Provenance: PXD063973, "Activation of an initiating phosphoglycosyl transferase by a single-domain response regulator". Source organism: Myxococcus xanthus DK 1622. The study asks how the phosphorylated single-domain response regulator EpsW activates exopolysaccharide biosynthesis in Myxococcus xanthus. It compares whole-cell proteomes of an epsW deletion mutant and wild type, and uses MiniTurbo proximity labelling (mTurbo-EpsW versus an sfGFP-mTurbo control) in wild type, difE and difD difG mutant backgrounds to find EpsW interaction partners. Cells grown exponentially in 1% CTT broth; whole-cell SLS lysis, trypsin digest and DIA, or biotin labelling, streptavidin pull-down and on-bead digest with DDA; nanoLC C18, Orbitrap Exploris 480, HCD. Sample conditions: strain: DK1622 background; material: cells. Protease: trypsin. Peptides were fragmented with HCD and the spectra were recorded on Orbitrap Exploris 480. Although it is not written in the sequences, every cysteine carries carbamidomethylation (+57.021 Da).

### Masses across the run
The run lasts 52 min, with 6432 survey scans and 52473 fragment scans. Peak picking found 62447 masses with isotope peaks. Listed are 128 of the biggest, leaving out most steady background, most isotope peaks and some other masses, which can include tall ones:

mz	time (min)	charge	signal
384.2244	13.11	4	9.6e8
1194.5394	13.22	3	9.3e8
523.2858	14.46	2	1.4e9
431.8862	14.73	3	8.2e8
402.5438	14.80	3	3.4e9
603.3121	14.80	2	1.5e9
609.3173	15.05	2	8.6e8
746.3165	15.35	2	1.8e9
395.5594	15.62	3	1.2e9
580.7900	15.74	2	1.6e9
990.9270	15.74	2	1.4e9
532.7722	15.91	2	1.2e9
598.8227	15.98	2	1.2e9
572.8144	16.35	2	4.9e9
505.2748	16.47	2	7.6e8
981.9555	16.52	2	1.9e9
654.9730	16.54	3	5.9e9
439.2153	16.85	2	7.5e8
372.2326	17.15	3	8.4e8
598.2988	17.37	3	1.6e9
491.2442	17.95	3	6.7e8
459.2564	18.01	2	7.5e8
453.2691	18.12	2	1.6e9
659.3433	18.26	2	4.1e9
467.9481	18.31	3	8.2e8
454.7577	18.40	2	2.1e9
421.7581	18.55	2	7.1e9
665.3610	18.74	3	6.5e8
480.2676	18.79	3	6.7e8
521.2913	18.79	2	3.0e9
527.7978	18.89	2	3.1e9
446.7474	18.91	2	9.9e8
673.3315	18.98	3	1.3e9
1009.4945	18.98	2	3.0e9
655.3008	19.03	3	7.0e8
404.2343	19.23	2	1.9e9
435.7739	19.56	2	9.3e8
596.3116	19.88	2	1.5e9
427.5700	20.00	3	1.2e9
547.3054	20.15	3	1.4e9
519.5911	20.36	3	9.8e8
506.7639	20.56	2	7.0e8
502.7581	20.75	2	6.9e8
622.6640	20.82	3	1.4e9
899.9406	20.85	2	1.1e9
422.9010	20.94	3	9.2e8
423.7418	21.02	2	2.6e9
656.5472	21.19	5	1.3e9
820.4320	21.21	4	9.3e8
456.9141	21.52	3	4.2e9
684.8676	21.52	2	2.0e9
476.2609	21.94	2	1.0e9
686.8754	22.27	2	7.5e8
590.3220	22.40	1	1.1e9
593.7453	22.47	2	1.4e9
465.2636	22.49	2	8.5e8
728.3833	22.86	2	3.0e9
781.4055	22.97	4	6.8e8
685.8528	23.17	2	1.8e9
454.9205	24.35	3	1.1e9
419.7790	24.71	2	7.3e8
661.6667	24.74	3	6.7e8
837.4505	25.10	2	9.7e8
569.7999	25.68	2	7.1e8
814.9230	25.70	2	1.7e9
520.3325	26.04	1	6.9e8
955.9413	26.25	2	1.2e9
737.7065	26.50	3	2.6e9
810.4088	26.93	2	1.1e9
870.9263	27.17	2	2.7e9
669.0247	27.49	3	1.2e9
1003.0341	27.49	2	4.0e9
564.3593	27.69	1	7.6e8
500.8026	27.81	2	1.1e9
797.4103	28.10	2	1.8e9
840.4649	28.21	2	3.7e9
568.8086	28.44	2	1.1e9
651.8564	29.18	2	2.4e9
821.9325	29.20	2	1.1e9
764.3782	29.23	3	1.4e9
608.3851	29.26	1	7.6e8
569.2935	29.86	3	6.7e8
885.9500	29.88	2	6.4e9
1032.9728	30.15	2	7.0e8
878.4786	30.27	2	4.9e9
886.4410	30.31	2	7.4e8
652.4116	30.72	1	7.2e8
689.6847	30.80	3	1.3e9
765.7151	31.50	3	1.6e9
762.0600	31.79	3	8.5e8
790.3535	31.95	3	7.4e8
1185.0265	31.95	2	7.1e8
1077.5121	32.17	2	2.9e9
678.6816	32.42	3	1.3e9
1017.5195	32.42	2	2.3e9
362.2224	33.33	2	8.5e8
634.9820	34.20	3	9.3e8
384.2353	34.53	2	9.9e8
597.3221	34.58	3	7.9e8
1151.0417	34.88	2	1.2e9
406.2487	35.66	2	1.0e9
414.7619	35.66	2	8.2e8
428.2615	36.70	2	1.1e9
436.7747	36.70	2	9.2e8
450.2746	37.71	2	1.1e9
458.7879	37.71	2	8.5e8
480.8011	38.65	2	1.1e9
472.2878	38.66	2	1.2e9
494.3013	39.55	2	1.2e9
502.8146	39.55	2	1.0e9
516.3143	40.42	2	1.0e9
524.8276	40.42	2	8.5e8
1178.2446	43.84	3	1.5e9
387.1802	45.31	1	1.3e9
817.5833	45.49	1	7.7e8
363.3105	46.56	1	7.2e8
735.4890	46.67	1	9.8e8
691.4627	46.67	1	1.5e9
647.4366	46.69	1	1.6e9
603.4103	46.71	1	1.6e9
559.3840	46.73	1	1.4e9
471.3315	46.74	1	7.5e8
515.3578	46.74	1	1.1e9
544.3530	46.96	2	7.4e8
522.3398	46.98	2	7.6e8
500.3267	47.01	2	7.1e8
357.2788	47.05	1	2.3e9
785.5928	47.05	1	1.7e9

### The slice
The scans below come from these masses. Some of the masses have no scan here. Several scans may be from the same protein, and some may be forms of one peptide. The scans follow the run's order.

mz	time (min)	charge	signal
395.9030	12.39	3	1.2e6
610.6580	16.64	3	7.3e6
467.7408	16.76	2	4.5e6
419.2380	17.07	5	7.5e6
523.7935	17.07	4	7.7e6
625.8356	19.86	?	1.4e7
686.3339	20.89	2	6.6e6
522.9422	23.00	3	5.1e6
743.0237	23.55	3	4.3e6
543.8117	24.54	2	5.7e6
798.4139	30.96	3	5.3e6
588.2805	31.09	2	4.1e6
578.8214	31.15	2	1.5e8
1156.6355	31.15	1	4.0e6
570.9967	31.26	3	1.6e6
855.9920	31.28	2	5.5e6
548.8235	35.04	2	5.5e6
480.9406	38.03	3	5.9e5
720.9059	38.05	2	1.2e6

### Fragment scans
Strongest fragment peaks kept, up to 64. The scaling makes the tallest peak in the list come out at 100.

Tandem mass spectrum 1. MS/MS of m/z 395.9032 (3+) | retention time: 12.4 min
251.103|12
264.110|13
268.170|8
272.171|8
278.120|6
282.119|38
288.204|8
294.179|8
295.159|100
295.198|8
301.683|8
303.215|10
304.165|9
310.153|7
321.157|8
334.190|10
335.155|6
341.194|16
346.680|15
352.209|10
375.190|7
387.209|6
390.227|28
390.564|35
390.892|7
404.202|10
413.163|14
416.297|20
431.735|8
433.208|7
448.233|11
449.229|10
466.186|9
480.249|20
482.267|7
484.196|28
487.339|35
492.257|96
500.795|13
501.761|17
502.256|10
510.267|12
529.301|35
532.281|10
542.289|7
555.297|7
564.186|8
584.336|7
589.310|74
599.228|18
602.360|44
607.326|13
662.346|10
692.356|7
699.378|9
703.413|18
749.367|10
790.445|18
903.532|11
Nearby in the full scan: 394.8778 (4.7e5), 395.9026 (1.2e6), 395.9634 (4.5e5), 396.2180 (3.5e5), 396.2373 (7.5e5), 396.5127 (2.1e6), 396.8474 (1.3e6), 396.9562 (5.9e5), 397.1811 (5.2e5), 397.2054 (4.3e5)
Annotated peaks: y(2) +RK (303.215), y(3) +L (416.297), y(4) +A (487.339), y(5) +D (602.360), y(5)++ (301.683), y(6) +T (703.413), y(6)++ (352.209), y(7) +S (790.445), y(8) +L (903.532), y(9)++ +P (500.795), y(10)++ +G (529.301), b(6) (584.336), b(7) +D (699.378), y(7)-NH3++ (387.209), parent-NH3+++ (390.227), parent-NH3+++ isotope (390.564)
Suggested sequence: KGPLSTDALRK
Posterior probability: 0.99
Source protein: Winged helix DNA-binding domain-containing protein (MXAN_5528, Q1D102)

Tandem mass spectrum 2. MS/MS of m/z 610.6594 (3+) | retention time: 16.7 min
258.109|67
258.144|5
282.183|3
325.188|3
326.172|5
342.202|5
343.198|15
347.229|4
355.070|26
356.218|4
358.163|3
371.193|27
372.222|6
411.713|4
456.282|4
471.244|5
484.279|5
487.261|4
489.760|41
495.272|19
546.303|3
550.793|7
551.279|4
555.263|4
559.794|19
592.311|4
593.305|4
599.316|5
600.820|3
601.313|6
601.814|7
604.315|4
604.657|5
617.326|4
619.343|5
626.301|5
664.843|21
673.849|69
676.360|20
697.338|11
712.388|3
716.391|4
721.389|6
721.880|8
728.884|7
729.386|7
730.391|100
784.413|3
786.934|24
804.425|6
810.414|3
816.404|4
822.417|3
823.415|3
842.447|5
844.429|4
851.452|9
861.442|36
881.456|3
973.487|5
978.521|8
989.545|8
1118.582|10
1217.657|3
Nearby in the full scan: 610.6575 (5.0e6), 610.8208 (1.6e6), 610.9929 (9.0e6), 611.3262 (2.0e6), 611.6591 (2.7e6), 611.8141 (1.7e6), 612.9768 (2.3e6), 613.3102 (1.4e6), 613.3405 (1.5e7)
Annotated peaks: y(3) +TVK (347.229), y(7) (619.343), y(8) +G (676.360), y(9) +Q (804.425), y(10) +G (861.442), y(11) +K (989.545), y(11)++ (495.272), y(12) +E (1118.582), y(12)++ (559.794), y(13) +V (1217.657), y(14)++ +E (673.849), y(15)++ +I (730.391), y(16)++ +I (786.934), y(17)++ +E (851.452), b(3) +GAE (258.109), b(4) +I (371.193), b(5) +I (484.279), b(7) +EV (712.388), y(12)-H2O++ (550.793), y(12)-NH3++ (551.279), y(13)-NH3++ (600.820), y(14)-H2O++ (664.843), y(15)-H2O++ (721.389), y(15)-NH3++ (721.880), b(8)-H2O (823.415), a(4) (343.198), a(5) (456.282), parent-H2O+++ (604.657), internal-EK (258.144), internal-IEV (342.202), internal-EII (356.218), internal-EVE (358.163), internal-IEVE (471.244)
Suggested sequence: GAEIIEVEKGQGGSGATVK
Posterior probability: 0.99
Source protein: DEAD/DEAH box helicase (MXAN_4573, Q1D3N2)

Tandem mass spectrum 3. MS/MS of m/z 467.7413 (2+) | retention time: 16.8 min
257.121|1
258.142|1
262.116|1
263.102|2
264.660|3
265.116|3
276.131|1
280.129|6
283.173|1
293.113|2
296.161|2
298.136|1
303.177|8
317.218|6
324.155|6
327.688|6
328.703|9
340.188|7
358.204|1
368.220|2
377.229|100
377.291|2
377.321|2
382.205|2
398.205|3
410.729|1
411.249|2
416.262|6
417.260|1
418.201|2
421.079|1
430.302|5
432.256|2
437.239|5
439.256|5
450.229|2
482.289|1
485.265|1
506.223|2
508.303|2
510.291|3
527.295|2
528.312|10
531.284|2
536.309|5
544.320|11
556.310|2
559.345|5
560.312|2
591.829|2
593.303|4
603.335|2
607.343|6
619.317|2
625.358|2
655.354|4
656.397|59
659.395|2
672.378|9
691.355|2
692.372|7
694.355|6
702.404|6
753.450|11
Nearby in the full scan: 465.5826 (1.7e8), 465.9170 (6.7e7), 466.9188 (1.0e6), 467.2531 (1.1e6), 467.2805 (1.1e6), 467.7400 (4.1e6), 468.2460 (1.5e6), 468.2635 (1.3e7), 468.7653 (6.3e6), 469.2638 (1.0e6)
Annotated peaks: y(3) +AGR (303.177), y(4) +I (416.262), y(5) +Q (544.320), y(6) +Q (672.378), b(2) +DF (263.102), y(5)-NH3 (527.295), y(6)-NH3 (655.354)
Suggested sequence: DFQQIAGR
Posterior probability: 0.90
Source protein: DEAD/DEAH box helicase (MXAN_4573, Q1D3N2)

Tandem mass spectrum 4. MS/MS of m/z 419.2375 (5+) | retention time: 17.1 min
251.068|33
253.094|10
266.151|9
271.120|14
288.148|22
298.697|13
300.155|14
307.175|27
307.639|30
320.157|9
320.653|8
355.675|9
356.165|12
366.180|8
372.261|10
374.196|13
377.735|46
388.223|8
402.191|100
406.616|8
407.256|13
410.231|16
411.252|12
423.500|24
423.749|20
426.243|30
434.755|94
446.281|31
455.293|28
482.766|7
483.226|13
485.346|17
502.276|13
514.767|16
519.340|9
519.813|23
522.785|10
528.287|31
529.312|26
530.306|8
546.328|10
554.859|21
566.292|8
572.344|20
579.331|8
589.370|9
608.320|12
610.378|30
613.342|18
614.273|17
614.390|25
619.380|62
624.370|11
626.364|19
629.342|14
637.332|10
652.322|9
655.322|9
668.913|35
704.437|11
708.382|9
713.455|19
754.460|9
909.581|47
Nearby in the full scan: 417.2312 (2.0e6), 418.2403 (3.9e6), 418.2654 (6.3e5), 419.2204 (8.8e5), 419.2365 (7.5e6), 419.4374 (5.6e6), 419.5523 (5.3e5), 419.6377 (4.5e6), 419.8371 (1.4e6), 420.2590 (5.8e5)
Annotated peaks: y(3) +KPK (372.261), y(4) +L (485.346), y(5) +E (614.390), y(6) +V (713.455), y(8) +PV (909.581), y(8)++ (455.293), y(9)++ +K (519.340), y(10)++ +A (554.859), y(11)++ +E (619.380), y(12)++ +V (668.913), y(12)+++ (446.281), y(13)++ +A (704.437), b(2) +MR (288.148), b(3) +N (402.191), b(5) +PD (614.273), b(5)++ (307.639), y(5)-H2O++ (298.697), y(11)-H2O++ (610.378), b(2)-NH3 (271.120), a(3) (374.196), internal-AVE (300.155)
Suggested sequence: MRNPDAAVEAKPVVELKPK
Posterior probability: 0.99
Source protein: DEAD/DEAH box helicase (MXAN_4573, Q1D3N2)

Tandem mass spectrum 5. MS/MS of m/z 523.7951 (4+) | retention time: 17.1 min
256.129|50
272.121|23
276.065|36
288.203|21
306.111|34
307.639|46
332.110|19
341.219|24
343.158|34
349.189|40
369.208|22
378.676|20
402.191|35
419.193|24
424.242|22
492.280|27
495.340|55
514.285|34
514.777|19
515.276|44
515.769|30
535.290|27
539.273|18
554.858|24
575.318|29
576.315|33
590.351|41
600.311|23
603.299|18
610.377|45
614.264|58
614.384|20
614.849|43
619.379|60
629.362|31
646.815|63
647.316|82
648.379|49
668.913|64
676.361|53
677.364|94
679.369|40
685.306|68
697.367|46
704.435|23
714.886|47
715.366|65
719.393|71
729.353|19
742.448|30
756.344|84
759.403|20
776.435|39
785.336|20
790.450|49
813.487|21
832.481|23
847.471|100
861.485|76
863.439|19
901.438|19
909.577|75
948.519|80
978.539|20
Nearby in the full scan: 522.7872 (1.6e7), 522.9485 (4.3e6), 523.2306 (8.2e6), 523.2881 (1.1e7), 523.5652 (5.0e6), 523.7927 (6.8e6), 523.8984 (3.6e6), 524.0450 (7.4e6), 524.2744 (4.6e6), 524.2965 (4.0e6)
Same neutral mass as scan 4, in a different charge state and at about the same time. Shared peaks include that scan's b(3), b(5)++, y(5), y(8), y(10)++, y(11)++, y(12)++ and y(13)++.
Annotated peaks: y(5) (614.384), y(8) +PVV (909.577), y(10)++ +AK (554.858), y(11)++ +E (619.379), y(12)++ +V (668.913), y(13)++ +A (704.435), b(3) +MRN (402.191), b(5)++ +PD (307.639), b(6) +A (685.306), b(6)++ (343.158), b(7) +A (756.344), b(7)++ (378.676), y(11)-H2O++ (610.377)
Suggested sequence: MRNPDAAVEAKPVVELKPK
Posterior probability: 0.90
Source protein: DEAD/DEAH box helicase (MXAN_4573, Q1D3N2)
Likely interfering peptide: AEAQLM(ox)LQK, 2+, precursor 524.28. Ions: b(3) (272.121), y(4) (535.290), y(6) (776.435), y(7) (847.471), b(8) (901.438)

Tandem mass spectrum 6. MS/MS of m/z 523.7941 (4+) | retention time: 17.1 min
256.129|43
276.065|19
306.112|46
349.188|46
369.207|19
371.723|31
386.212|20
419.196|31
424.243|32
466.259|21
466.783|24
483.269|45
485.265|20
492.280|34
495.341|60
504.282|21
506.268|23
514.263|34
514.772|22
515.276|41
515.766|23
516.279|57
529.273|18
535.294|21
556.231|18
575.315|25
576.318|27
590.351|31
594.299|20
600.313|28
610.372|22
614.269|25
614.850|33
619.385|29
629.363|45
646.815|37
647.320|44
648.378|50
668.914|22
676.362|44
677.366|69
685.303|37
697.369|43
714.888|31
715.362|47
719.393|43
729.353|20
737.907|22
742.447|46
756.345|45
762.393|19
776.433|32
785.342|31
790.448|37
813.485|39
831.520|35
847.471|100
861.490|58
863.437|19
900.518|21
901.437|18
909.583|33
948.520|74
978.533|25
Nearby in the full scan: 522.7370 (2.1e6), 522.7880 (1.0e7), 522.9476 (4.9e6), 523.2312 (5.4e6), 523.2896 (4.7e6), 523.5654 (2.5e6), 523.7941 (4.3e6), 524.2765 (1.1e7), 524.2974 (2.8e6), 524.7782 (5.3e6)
Same neutral mass as scan 4, at another charge and at about the same time. Recurring here: scan 4's b(5), y(8), y(11)++ and y(12)++.
Annotated peaks: y(8) (909.583), y(11)++ +EAK (619.385), y(12)++ +V (668.914), b(5) (614.269), b(6) +A (685.303), b(7) +A (756.345), y(11)-H2O++ (610.372)
Suggested sequence: MRNPDAAVEAKPVVELKPK
Posterior probability: 0.90
Source protein: DEAD/DEAH box helicase (MXAN_4573, Q1D3N2)
Likely interfering peptide: AEAQLM(ox)LQK, 2+, precursor 524.28. Ions: y(4) (535.294), y(5) (648.378), y(6) (776.433), y(7) (847.471)

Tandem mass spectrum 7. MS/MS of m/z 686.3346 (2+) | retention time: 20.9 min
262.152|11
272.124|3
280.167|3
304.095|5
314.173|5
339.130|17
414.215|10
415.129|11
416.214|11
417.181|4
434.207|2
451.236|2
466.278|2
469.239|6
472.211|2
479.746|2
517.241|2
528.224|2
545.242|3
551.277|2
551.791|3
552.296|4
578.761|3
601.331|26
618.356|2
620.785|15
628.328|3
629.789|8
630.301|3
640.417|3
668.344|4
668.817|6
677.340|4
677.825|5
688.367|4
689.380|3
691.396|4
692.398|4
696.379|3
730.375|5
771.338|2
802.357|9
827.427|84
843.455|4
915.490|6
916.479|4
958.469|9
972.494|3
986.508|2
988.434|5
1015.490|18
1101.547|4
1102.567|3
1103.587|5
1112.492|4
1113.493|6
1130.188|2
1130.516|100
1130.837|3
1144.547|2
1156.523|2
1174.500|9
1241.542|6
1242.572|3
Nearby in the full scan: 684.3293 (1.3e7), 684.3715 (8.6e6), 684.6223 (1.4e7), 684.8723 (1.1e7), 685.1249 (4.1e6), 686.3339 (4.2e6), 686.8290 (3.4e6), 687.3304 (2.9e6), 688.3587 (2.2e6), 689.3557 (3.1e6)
Annotated peaks: y(2) +SR (262.152), y(5) +PLE (601.331), y(6) +E (730.375), y(7) +P (827.427), y(7)++ (414.215), y(8) +M (958.469), y(8)++ (479.746), y(9) +G (1015.490), y(10) +N(deam) (1130.516), y(11)++ +Q (629.789), b(5) (545.242), b(7) +PE (771.338), y(10)-H2O (1112.492), y(10)-NH3 (1113.493), y(11)-NH3 (1241.542), y(11)-H2O++ (620.785), parent-NH3++ (677.825), internal-N(deam)GM (304.095)
Suggested sequence: LQN(deam)GMPEPLESR
Posterior probability: 0.99
Source protein: DEAD/DEAH box helicase (MXAN_4573, Q1D3N2)

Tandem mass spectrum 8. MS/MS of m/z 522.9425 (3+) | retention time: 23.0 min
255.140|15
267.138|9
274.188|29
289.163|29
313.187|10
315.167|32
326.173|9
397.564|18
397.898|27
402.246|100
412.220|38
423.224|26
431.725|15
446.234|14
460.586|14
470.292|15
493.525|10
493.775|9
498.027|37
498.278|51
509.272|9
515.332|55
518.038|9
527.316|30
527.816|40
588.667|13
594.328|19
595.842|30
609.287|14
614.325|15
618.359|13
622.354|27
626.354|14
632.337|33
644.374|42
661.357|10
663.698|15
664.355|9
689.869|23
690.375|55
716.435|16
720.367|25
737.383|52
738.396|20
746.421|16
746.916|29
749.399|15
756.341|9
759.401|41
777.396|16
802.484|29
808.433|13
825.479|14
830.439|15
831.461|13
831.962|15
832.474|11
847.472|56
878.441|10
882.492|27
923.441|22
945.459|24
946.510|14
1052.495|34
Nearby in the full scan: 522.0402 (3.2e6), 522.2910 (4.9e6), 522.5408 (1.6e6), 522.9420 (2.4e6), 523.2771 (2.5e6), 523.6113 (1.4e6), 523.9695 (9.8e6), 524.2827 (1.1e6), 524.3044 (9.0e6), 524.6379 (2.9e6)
Annotated peaks: y(2) +NR (289.163), y(3) +L (402.246), y(4) +I (515.332), y(5) +E (644.374), y(6) +D (759.401), y(7) +A (830.439), y(8) +D (945.459), b(3) +KGE (315.167), b(4) +P (412.220), b(5) +P (509.272), b(5)++ (255.140), b(6) +L (622.354), b(7) +D (737.383), b(9) +AD (923.441), b(10) +E (1052.495), internal-PLD (326.173), internal-PPLD (423.224), internal-PPLDAD (609.287)
Suggested sequence: KGEPPLDADEILNR
Posterior probability: 0.99
Source protein: DEAD/DEAH box helicase (MXAN_4573, Q1D3N2)

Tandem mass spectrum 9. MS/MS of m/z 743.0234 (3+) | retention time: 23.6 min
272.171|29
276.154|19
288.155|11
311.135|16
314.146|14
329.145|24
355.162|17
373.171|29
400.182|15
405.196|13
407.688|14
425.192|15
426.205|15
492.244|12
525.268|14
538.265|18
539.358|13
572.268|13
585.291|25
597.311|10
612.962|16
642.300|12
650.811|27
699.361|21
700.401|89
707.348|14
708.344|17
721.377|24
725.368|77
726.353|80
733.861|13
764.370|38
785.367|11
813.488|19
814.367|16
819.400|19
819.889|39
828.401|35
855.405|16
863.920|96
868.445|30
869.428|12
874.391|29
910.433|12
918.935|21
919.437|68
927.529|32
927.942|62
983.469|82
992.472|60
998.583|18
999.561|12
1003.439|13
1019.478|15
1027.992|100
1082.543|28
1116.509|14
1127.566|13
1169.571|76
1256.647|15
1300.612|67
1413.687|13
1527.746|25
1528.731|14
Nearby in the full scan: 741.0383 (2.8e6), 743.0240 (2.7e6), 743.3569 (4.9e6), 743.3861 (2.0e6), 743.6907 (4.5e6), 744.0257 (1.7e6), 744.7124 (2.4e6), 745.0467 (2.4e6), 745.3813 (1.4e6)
Annotated peaks: y(2) +EK (276.154), y(3) +E (405.196), y(6) +STK (721.377), y(7) +F (868.445), y(8) +D (983.469), y(8)++ (492.244), y(9) +V (1082.543), y(10) +S (1169.571), y(10)++ (585.291), y(11) +M (1300.612), y(11)++ (650.811), y(12) +L (1413.687), y(12)++ (707.348), y(13) +N (1527.746), y(13)++ (764.370), y(14)++ +Q (828.401), y(15)++ +A (863.920), y(16)++ +Q (927.942), y(17)++ +E (992.472), y(18)++ +A (1027.992), b(4) (373.171), b(6) +QA (572.268), b(8) +QN (814.367), y(7)-NH3++ (426.205), y(11)-NH3++ (642.300), y(14)-H2O++ (819.400), y(14)-NH3++ (819.889), y(15)-NH3++ (855.405), y(16)-H2O++ (918.935), y(16)-NH3++ (919.437), y(18)-NH3++ (1019.478), b(4)-H2O (355.162), b(9)-NH3 (910.433), internal-AEQ-H2O (311.135), internal-AQN (314.146), internal-AEQ (329.145), internal-AAEQ (400.182)
Suggested sequence: TAAEQAQNLMSVDFSTKEEK
Posterior probability: 0.99
Source protein: DEAD/DEAH box helicase (MXAN_4573, Q1D3N2)
Likely interfering peptide: VEEEANLPVESLR, 2+, precursor 742.88. Ions: y(6) (700.401), b(7) (785.367), y(7) (813.488), y(8) (927.529), y(11) (1256.647)

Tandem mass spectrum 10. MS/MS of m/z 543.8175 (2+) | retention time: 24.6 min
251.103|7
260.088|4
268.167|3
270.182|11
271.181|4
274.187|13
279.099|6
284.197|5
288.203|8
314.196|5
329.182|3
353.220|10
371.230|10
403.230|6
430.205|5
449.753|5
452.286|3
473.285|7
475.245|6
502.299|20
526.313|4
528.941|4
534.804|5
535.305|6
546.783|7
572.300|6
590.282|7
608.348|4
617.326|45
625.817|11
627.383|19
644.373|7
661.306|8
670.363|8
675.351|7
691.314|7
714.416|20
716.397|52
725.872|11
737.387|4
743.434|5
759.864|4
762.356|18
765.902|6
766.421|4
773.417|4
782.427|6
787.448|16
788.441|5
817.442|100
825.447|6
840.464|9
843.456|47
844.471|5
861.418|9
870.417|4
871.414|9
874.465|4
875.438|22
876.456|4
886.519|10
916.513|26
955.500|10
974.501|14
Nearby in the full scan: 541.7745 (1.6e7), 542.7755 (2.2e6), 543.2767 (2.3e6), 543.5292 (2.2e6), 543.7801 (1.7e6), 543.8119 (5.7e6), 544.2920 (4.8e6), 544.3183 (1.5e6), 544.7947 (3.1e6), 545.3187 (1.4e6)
Annotated peaks: y(6) (716.397), y(7) +A (787.448), y(8) +V (886.519), b(4) (371.230), y(4)-H2O (526.313), b(4)-H2O (353.220), parent-H2O++ (534.804), parent-NH3++ (535.305)
Suggested sequence: SLVATALHFK
Posterior probability: 0.25
Source protein: DEAD/DEAH box helicase (MXAN_4573, Q1D3N2), if the peptide is right
Likely interfering peptide: VLLTADGGWR, 2+, precursor 544.30. Ions: y(4) (475.245), y(6) (661.306), y(7) (762.356), y(8) (875.438)

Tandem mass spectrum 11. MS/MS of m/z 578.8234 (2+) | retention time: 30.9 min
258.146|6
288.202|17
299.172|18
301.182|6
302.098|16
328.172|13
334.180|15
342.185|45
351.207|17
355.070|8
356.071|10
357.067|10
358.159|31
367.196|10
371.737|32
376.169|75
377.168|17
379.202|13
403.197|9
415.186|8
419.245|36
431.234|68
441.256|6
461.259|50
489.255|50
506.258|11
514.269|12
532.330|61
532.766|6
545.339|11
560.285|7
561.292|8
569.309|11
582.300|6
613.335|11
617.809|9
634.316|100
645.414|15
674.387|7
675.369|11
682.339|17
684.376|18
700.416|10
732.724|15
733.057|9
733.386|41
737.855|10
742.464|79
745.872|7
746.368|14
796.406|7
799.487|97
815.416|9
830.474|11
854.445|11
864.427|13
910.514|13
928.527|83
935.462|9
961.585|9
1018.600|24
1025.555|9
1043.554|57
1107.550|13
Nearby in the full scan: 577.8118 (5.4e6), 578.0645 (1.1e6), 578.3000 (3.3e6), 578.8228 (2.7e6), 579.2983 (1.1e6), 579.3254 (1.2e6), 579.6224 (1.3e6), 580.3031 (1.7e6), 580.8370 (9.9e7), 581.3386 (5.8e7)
Annotated peaks: y(2) +LR (288.202), y(3) +M (419.245), y(4) +L (532.330), y(5) +I (645.414), y(6) +P (742.464), y(6)++ (371.737), y(7) +G (799.487), y(8) +E (928.527), y(9) +D (1043.554), b(3) +LDE (358.159), b(4) +G (415.186), y(8)-H2O (910.514), y(9)-H2O (1025.555), internal-DEG (302.098)
Suggested sequence: LDEGPILMLR
Posterior probability: 0.99
Source protein: DEAD/DEAH box helicase (MXAN_4573, Q1D3N2)

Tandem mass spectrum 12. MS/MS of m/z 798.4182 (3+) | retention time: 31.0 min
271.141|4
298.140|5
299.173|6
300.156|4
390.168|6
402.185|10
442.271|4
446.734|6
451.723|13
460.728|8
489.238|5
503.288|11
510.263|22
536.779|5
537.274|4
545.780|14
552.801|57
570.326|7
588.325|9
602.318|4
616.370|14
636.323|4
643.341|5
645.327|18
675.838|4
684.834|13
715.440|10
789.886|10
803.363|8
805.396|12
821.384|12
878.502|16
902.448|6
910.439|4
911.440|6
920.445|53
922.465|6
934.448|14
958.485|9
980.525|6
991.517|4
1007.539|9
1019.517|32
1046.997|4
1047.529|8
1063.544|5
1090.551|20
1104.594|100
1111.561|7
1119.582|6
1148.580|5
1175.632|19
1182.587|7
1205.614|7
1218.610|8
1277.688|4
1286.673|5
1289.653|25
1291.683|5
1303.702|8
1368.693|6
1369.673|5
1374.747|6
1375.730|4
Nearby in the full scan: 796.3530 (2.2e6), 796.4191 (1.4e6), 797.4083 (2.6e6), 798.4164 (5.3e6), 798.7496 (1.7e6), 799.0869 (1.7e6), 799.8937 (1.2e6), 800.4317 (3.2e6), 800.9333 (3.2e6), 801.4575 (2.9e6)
Annotated peaks: y(4) (503.288), y(5) +I (616.370), y(6) +V (715.440), y(7) +Y (878.502), y(8) +E (1007.539), y(9) +P (1104.594), y(9)++ (552.801), y(10) +A (1175.632), y(10)++ (588.325), y(11) +Q (1303.702), y(12) +A (1374.747), b(8) (821.384), b(9) +V (920.445), b(9)++ (460.728), b(10) +V (1019.517), b(10)++ (510.263), b(11) +A (1090.551), b(11)++ (545.780), b(12) +Q (1218.610), b(13) +A (1289.653), b(13)++ (645.327), y(11)-NH3 (1286.673), y(11)-H2O++ (643.341), b(8)-H2O (803.363), b(8)-H2O++ (402.185), b(9)-H2O (902.448), b(9)-H2O++ (451.723), b(11)-H2O++ (536.779), b(11)-NH3++ (537.274), b(13)-H2O++ (636.323), b(14)-H2O (1368.693), b(14)-NH3 (1369.673), a(10) (991.517), internal-AQA (271.141), internal-APE (298.140), internal-VAQ (299.173), internal-PEY (390.168), internal-PEYV (489.238), internal-PEYVI (602.318)
Suggested sequence: KGFDTQGSVVAQAPEYVIENIK
Posterior probability: 0.99
Source protein: DEAD/DEAH box helicase (MXAN_4573, Q1D3N2)

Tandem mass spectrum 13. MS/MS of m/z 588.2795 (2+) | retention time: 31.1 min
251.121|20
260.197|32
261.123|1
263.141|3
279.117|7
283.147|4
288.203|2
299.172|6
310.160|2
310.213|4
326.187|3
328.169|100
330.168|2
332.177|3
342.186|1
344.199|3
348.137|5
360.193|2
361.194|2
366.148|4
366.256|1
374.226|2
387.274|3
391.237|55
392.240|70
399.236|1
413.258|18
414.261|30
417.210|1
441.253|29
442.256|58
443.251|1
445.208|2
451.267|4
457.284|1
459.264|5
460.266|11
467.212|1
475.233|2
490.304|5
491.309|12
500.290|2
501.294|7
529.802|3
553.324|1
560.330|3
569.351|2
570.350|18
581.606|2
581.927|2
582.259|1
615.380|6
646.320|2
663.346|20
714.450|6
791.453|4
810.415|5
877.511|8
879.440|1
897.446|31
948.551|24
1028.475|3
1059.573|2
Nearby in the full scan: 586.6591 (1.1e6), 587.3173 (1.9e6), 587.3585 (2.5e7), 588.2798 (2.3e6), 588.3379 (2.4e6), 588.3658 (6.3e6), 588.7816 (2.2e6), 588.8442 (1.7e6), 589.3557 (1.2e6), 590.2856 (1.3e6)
Annotated peaks: y(2) +IR (288.203), y(3) +Y (451.267), y(5) +PD (663.346), y(5)++ (332.177), y(6) +F (810.415), y(7) +S (897.446), b(2) +FM (279.117), b(3) +S (366.148), y(5)-NH3 (646.320), y(7)-H2O (879.440), b(3)-H2O (348.137), a(2) (251.121)
Suggested sequence: FMSFPDYIR
Posterior probability: 0.99
Source protein: DEAD/DEAH box helicase (MXAN_4573, Q1D3N2)
Likely interfering peptide: VQAYVLDVLR, 2+, precursor 588.34. Ions: b(3) (299.172), y(3) (387.274), y(5) (615.380), y(6) (714.450), y(7) (877.511), y(8) (948.551)

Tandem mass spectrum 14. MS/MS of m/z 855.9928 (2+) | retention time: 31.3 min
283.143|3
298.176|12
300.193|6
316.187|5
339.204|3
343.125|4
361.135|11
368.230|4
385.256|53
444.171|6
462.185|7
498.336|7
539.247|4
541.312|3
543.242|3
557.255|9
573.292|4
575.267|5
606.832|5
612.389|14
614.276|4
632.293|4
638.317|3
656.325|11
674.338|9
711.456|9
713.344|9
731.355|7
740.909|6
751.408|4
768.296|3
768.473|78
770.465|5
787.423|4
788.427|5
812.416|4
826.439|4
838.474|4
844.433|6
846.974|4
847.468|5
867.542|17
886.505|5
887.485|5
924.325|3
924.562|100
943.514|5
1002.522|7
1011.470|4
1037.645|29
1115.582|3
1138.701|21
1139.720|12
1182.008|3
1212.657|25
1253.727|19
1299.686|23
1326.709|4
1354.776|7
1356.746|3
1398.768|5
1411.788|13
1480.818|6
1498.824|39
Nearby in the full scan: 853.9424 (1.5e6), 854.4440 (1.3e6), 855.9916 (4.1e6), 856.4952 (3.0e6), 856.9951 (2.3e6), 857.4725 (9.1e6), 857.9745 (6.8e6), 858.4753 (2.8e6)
Annotated peaks: y(3) +PIR (385.256), y(4) +I (498.336), y(5) +N (612.389), y(6) +V (711.456), y(7) +G (768.473), y(8) +V (867.542), y(9) +G (924.562), y(10) +L (1037.645), y(11) +T (1138.701), y(12) +D (1253.727), y(13) +T (1354.776), y(14) +G (1411.788), y(15) +S (1498.824), b(3) +VIS (300.193), b(6) +GTD (573.292), b(7) +T (674.338), b(8) +L (787.423), b(9) +G (844.433), b(10) +V (943.514), b(14) (1326.709), y(3)-NH3 (368.230), y(15)-H2O (1480.818), y(15)-H2O++ (740.909), b(4)-H2O (339.204), b(7)-H2O (656.325), b(9)-H2O (826.439), parent-H2O++ (846.974), parent-NH3++ (847.468), internal-SGTD (361.135)
Suggested sequence: VISGTDTLGVGVNIPIR
Posterior probability: 0.99
Source protein: DEAD/DEAH box helicase (MXAN_4573, Q1D3N2)

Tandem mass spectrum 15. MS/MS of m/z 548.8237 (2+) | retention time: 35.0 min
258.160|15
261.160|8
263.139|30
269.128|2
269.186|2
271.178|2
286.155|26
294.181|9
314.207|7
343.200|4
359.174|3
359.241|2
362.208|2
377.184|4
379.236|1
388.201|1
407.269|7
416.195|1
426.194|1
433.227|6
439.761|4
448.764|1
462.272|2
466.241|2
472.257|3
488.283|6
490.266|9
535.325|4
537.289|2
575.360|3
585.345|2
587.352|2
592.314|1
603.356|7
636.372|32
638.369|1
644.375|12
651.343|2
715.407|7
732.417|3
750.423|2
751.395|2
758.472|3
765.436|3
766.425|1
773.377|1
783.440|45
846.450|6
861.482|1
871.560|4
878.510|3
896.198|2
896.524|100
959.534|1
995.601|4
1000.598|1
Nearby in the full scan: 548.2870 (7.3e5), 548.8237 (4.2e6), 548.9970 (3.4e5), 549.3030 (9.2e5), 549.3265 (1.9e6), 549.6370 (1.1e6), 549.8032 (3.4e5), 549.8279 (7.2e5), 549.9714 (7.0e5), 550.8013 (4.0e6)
Annotated peaks: y(2) +FK (294.181), y(3) +L (407.269), y(4) +Q (535.325), y(5) +T (636.372), y(6) +F (783.440), y(7) +L (896.524), y(7)++ (448.764), y(8) +V (995.601), b(3) +TVL (314.207), y(6)-H2O (765.436), y(7)-H2O (878.510), y(7)-H2O++ (439.761), internal-LF (261.160), internal-TQL (343.200), internal-FTQ-H2O (359.174), internal-LFT (362.208), internal-FTQ (377.184), internal-LFTQ (490.266)
Suggested sequence: TVLFTQLFK
Posterior probability: 0.99
Source protein: DEAD/DEAH box helicase (MXAN_4573, Q1D3N2)

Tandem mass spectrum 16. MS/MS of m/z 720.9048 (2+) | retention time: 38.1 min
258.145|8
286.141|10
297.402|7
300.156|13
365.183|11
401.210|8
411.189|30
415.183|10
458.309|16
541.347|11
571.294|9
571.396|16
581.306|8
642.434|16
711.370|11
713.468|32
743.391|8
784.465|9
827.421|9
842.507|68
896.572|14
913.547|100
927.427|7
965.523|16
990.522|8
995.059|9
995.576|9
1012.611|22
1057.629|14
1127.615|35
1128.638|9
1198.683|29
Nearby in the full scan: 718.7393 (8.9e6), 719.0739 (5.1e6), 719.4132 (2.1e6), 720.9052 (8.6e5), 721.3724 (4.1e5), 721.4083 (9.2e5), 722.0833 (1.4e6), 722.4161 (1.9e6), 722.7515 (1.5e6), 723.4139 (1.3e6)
Annotated peaks: y(4) (458.309), y(5) +L (571.396), y(6) +A (642.434), y(7) +A (713.468), y(8) +E (842.507), y(9) +A (913.547), y(10) +V (1012.611), y(12) +AD (1198.683), y(10)-NH3 (995.576), b(4)-H2O (411.189), internal-ADV (286.141), internal-LAD (300.156), internal-DVAE (415.183)
Suggested sequence: ELADVAEAALVALR
Posterior probability: 0.99
Source protein: Winged helix DNA-binding domain-containing protein (MXAN_5528, Q1D102)

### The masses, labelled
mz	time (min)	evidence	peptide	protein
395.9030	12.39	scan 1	KGPLSTDALRK	Winged helix DNA-binding domain-containing protein (Q1D102)
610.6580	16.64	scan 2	GAEIIEVEKGQGGSGATVK	DEAD/DEAH box helicase (Q1D3N2)
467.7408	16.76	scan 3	DFQQIAGR	DEAD/DEAH box helicase (Q1D3N2)
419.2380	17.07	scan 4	MRNPDAAVEAKPVVELKPK	DEAD/DEAH box helicase (Q1D3N2)
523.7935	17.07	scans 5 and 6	MRNPDAAVEAKPVVELKPK	DEAD/DEAH box helicase (Q1D3N2)
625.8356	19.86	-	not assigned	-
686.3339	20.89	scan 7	LQN(deam)GMPEPLESR	DEAD/DEAH box helicase (Q1D3N2)
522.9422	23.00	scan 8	KGEPPLDADEILNR	DEAD/DEAH box helicase (Q1D3N2)
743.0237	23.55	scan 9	TAAEQAQNLMSVDFSTKEEK	DEAD/DEAH box helicase (Q1D3N2)
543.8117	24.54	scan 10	SLVATALHFK (only a guess)	DEAD/DEAH box helicase (Q1D3N2), if the peptide is right
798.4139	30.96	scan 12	KGFDTQGSVVAQAPEYVIENIK	DEAD/DEAH box helicase (Q1D3N2)
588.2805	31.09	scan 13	FMSFPDYIR	DEAD/DEAH box helicase (Q1D3N2)
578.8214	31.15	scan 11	LDEGPILMLR	DEAD/DEAH box helicase (Q1D3N2)
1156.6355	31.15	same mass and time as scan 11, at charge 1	LDEGPILMLR	DEAD/DEAH box helicase (Q1D3N2)
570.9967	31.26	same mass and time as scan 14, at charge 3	VISGTDTLGVGVNIPIR	DEAD/DEAH box helicase (Q1D3N2)
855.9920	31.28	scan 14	VISGTDTLGVGVNIPIR	DEAD/DEAH box helicase (Q1D3N2)
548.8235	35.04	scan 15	TVLFTQLFK	DEAD/DEAH box helicase (Q1D3N2)
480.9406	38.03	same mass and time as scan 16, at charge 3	ELADVAEAALVALR	Winged helix DNA-binding domain-containing protein (Q1D102)
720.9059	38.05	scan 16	ELADVAEAALVALR	Winged helix DNA-binding domain-containing protein (Q1D102)

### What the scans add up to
- Scans 1 and 16: 2 peptides of Winged helix DNA-binding domain-containing protein (MXAN_5528, Q1D102). These scans cover residues 127-151 of its 422 residues.
- Scans 2, 3, 4, 5, 6, 7, 8, 9, 11, 12, 13, 14 and 15: 11 peptides of DEAD/DEAH box helicase (MXAN_4573, Q1D3N2). These scans cover residues 17-30, 250-269, 323-348, 361-368, 372-393, 426-437, 494-512, 638-646, 706-724 and 836-845 of its 849 residues. Scan 10 may belong here too.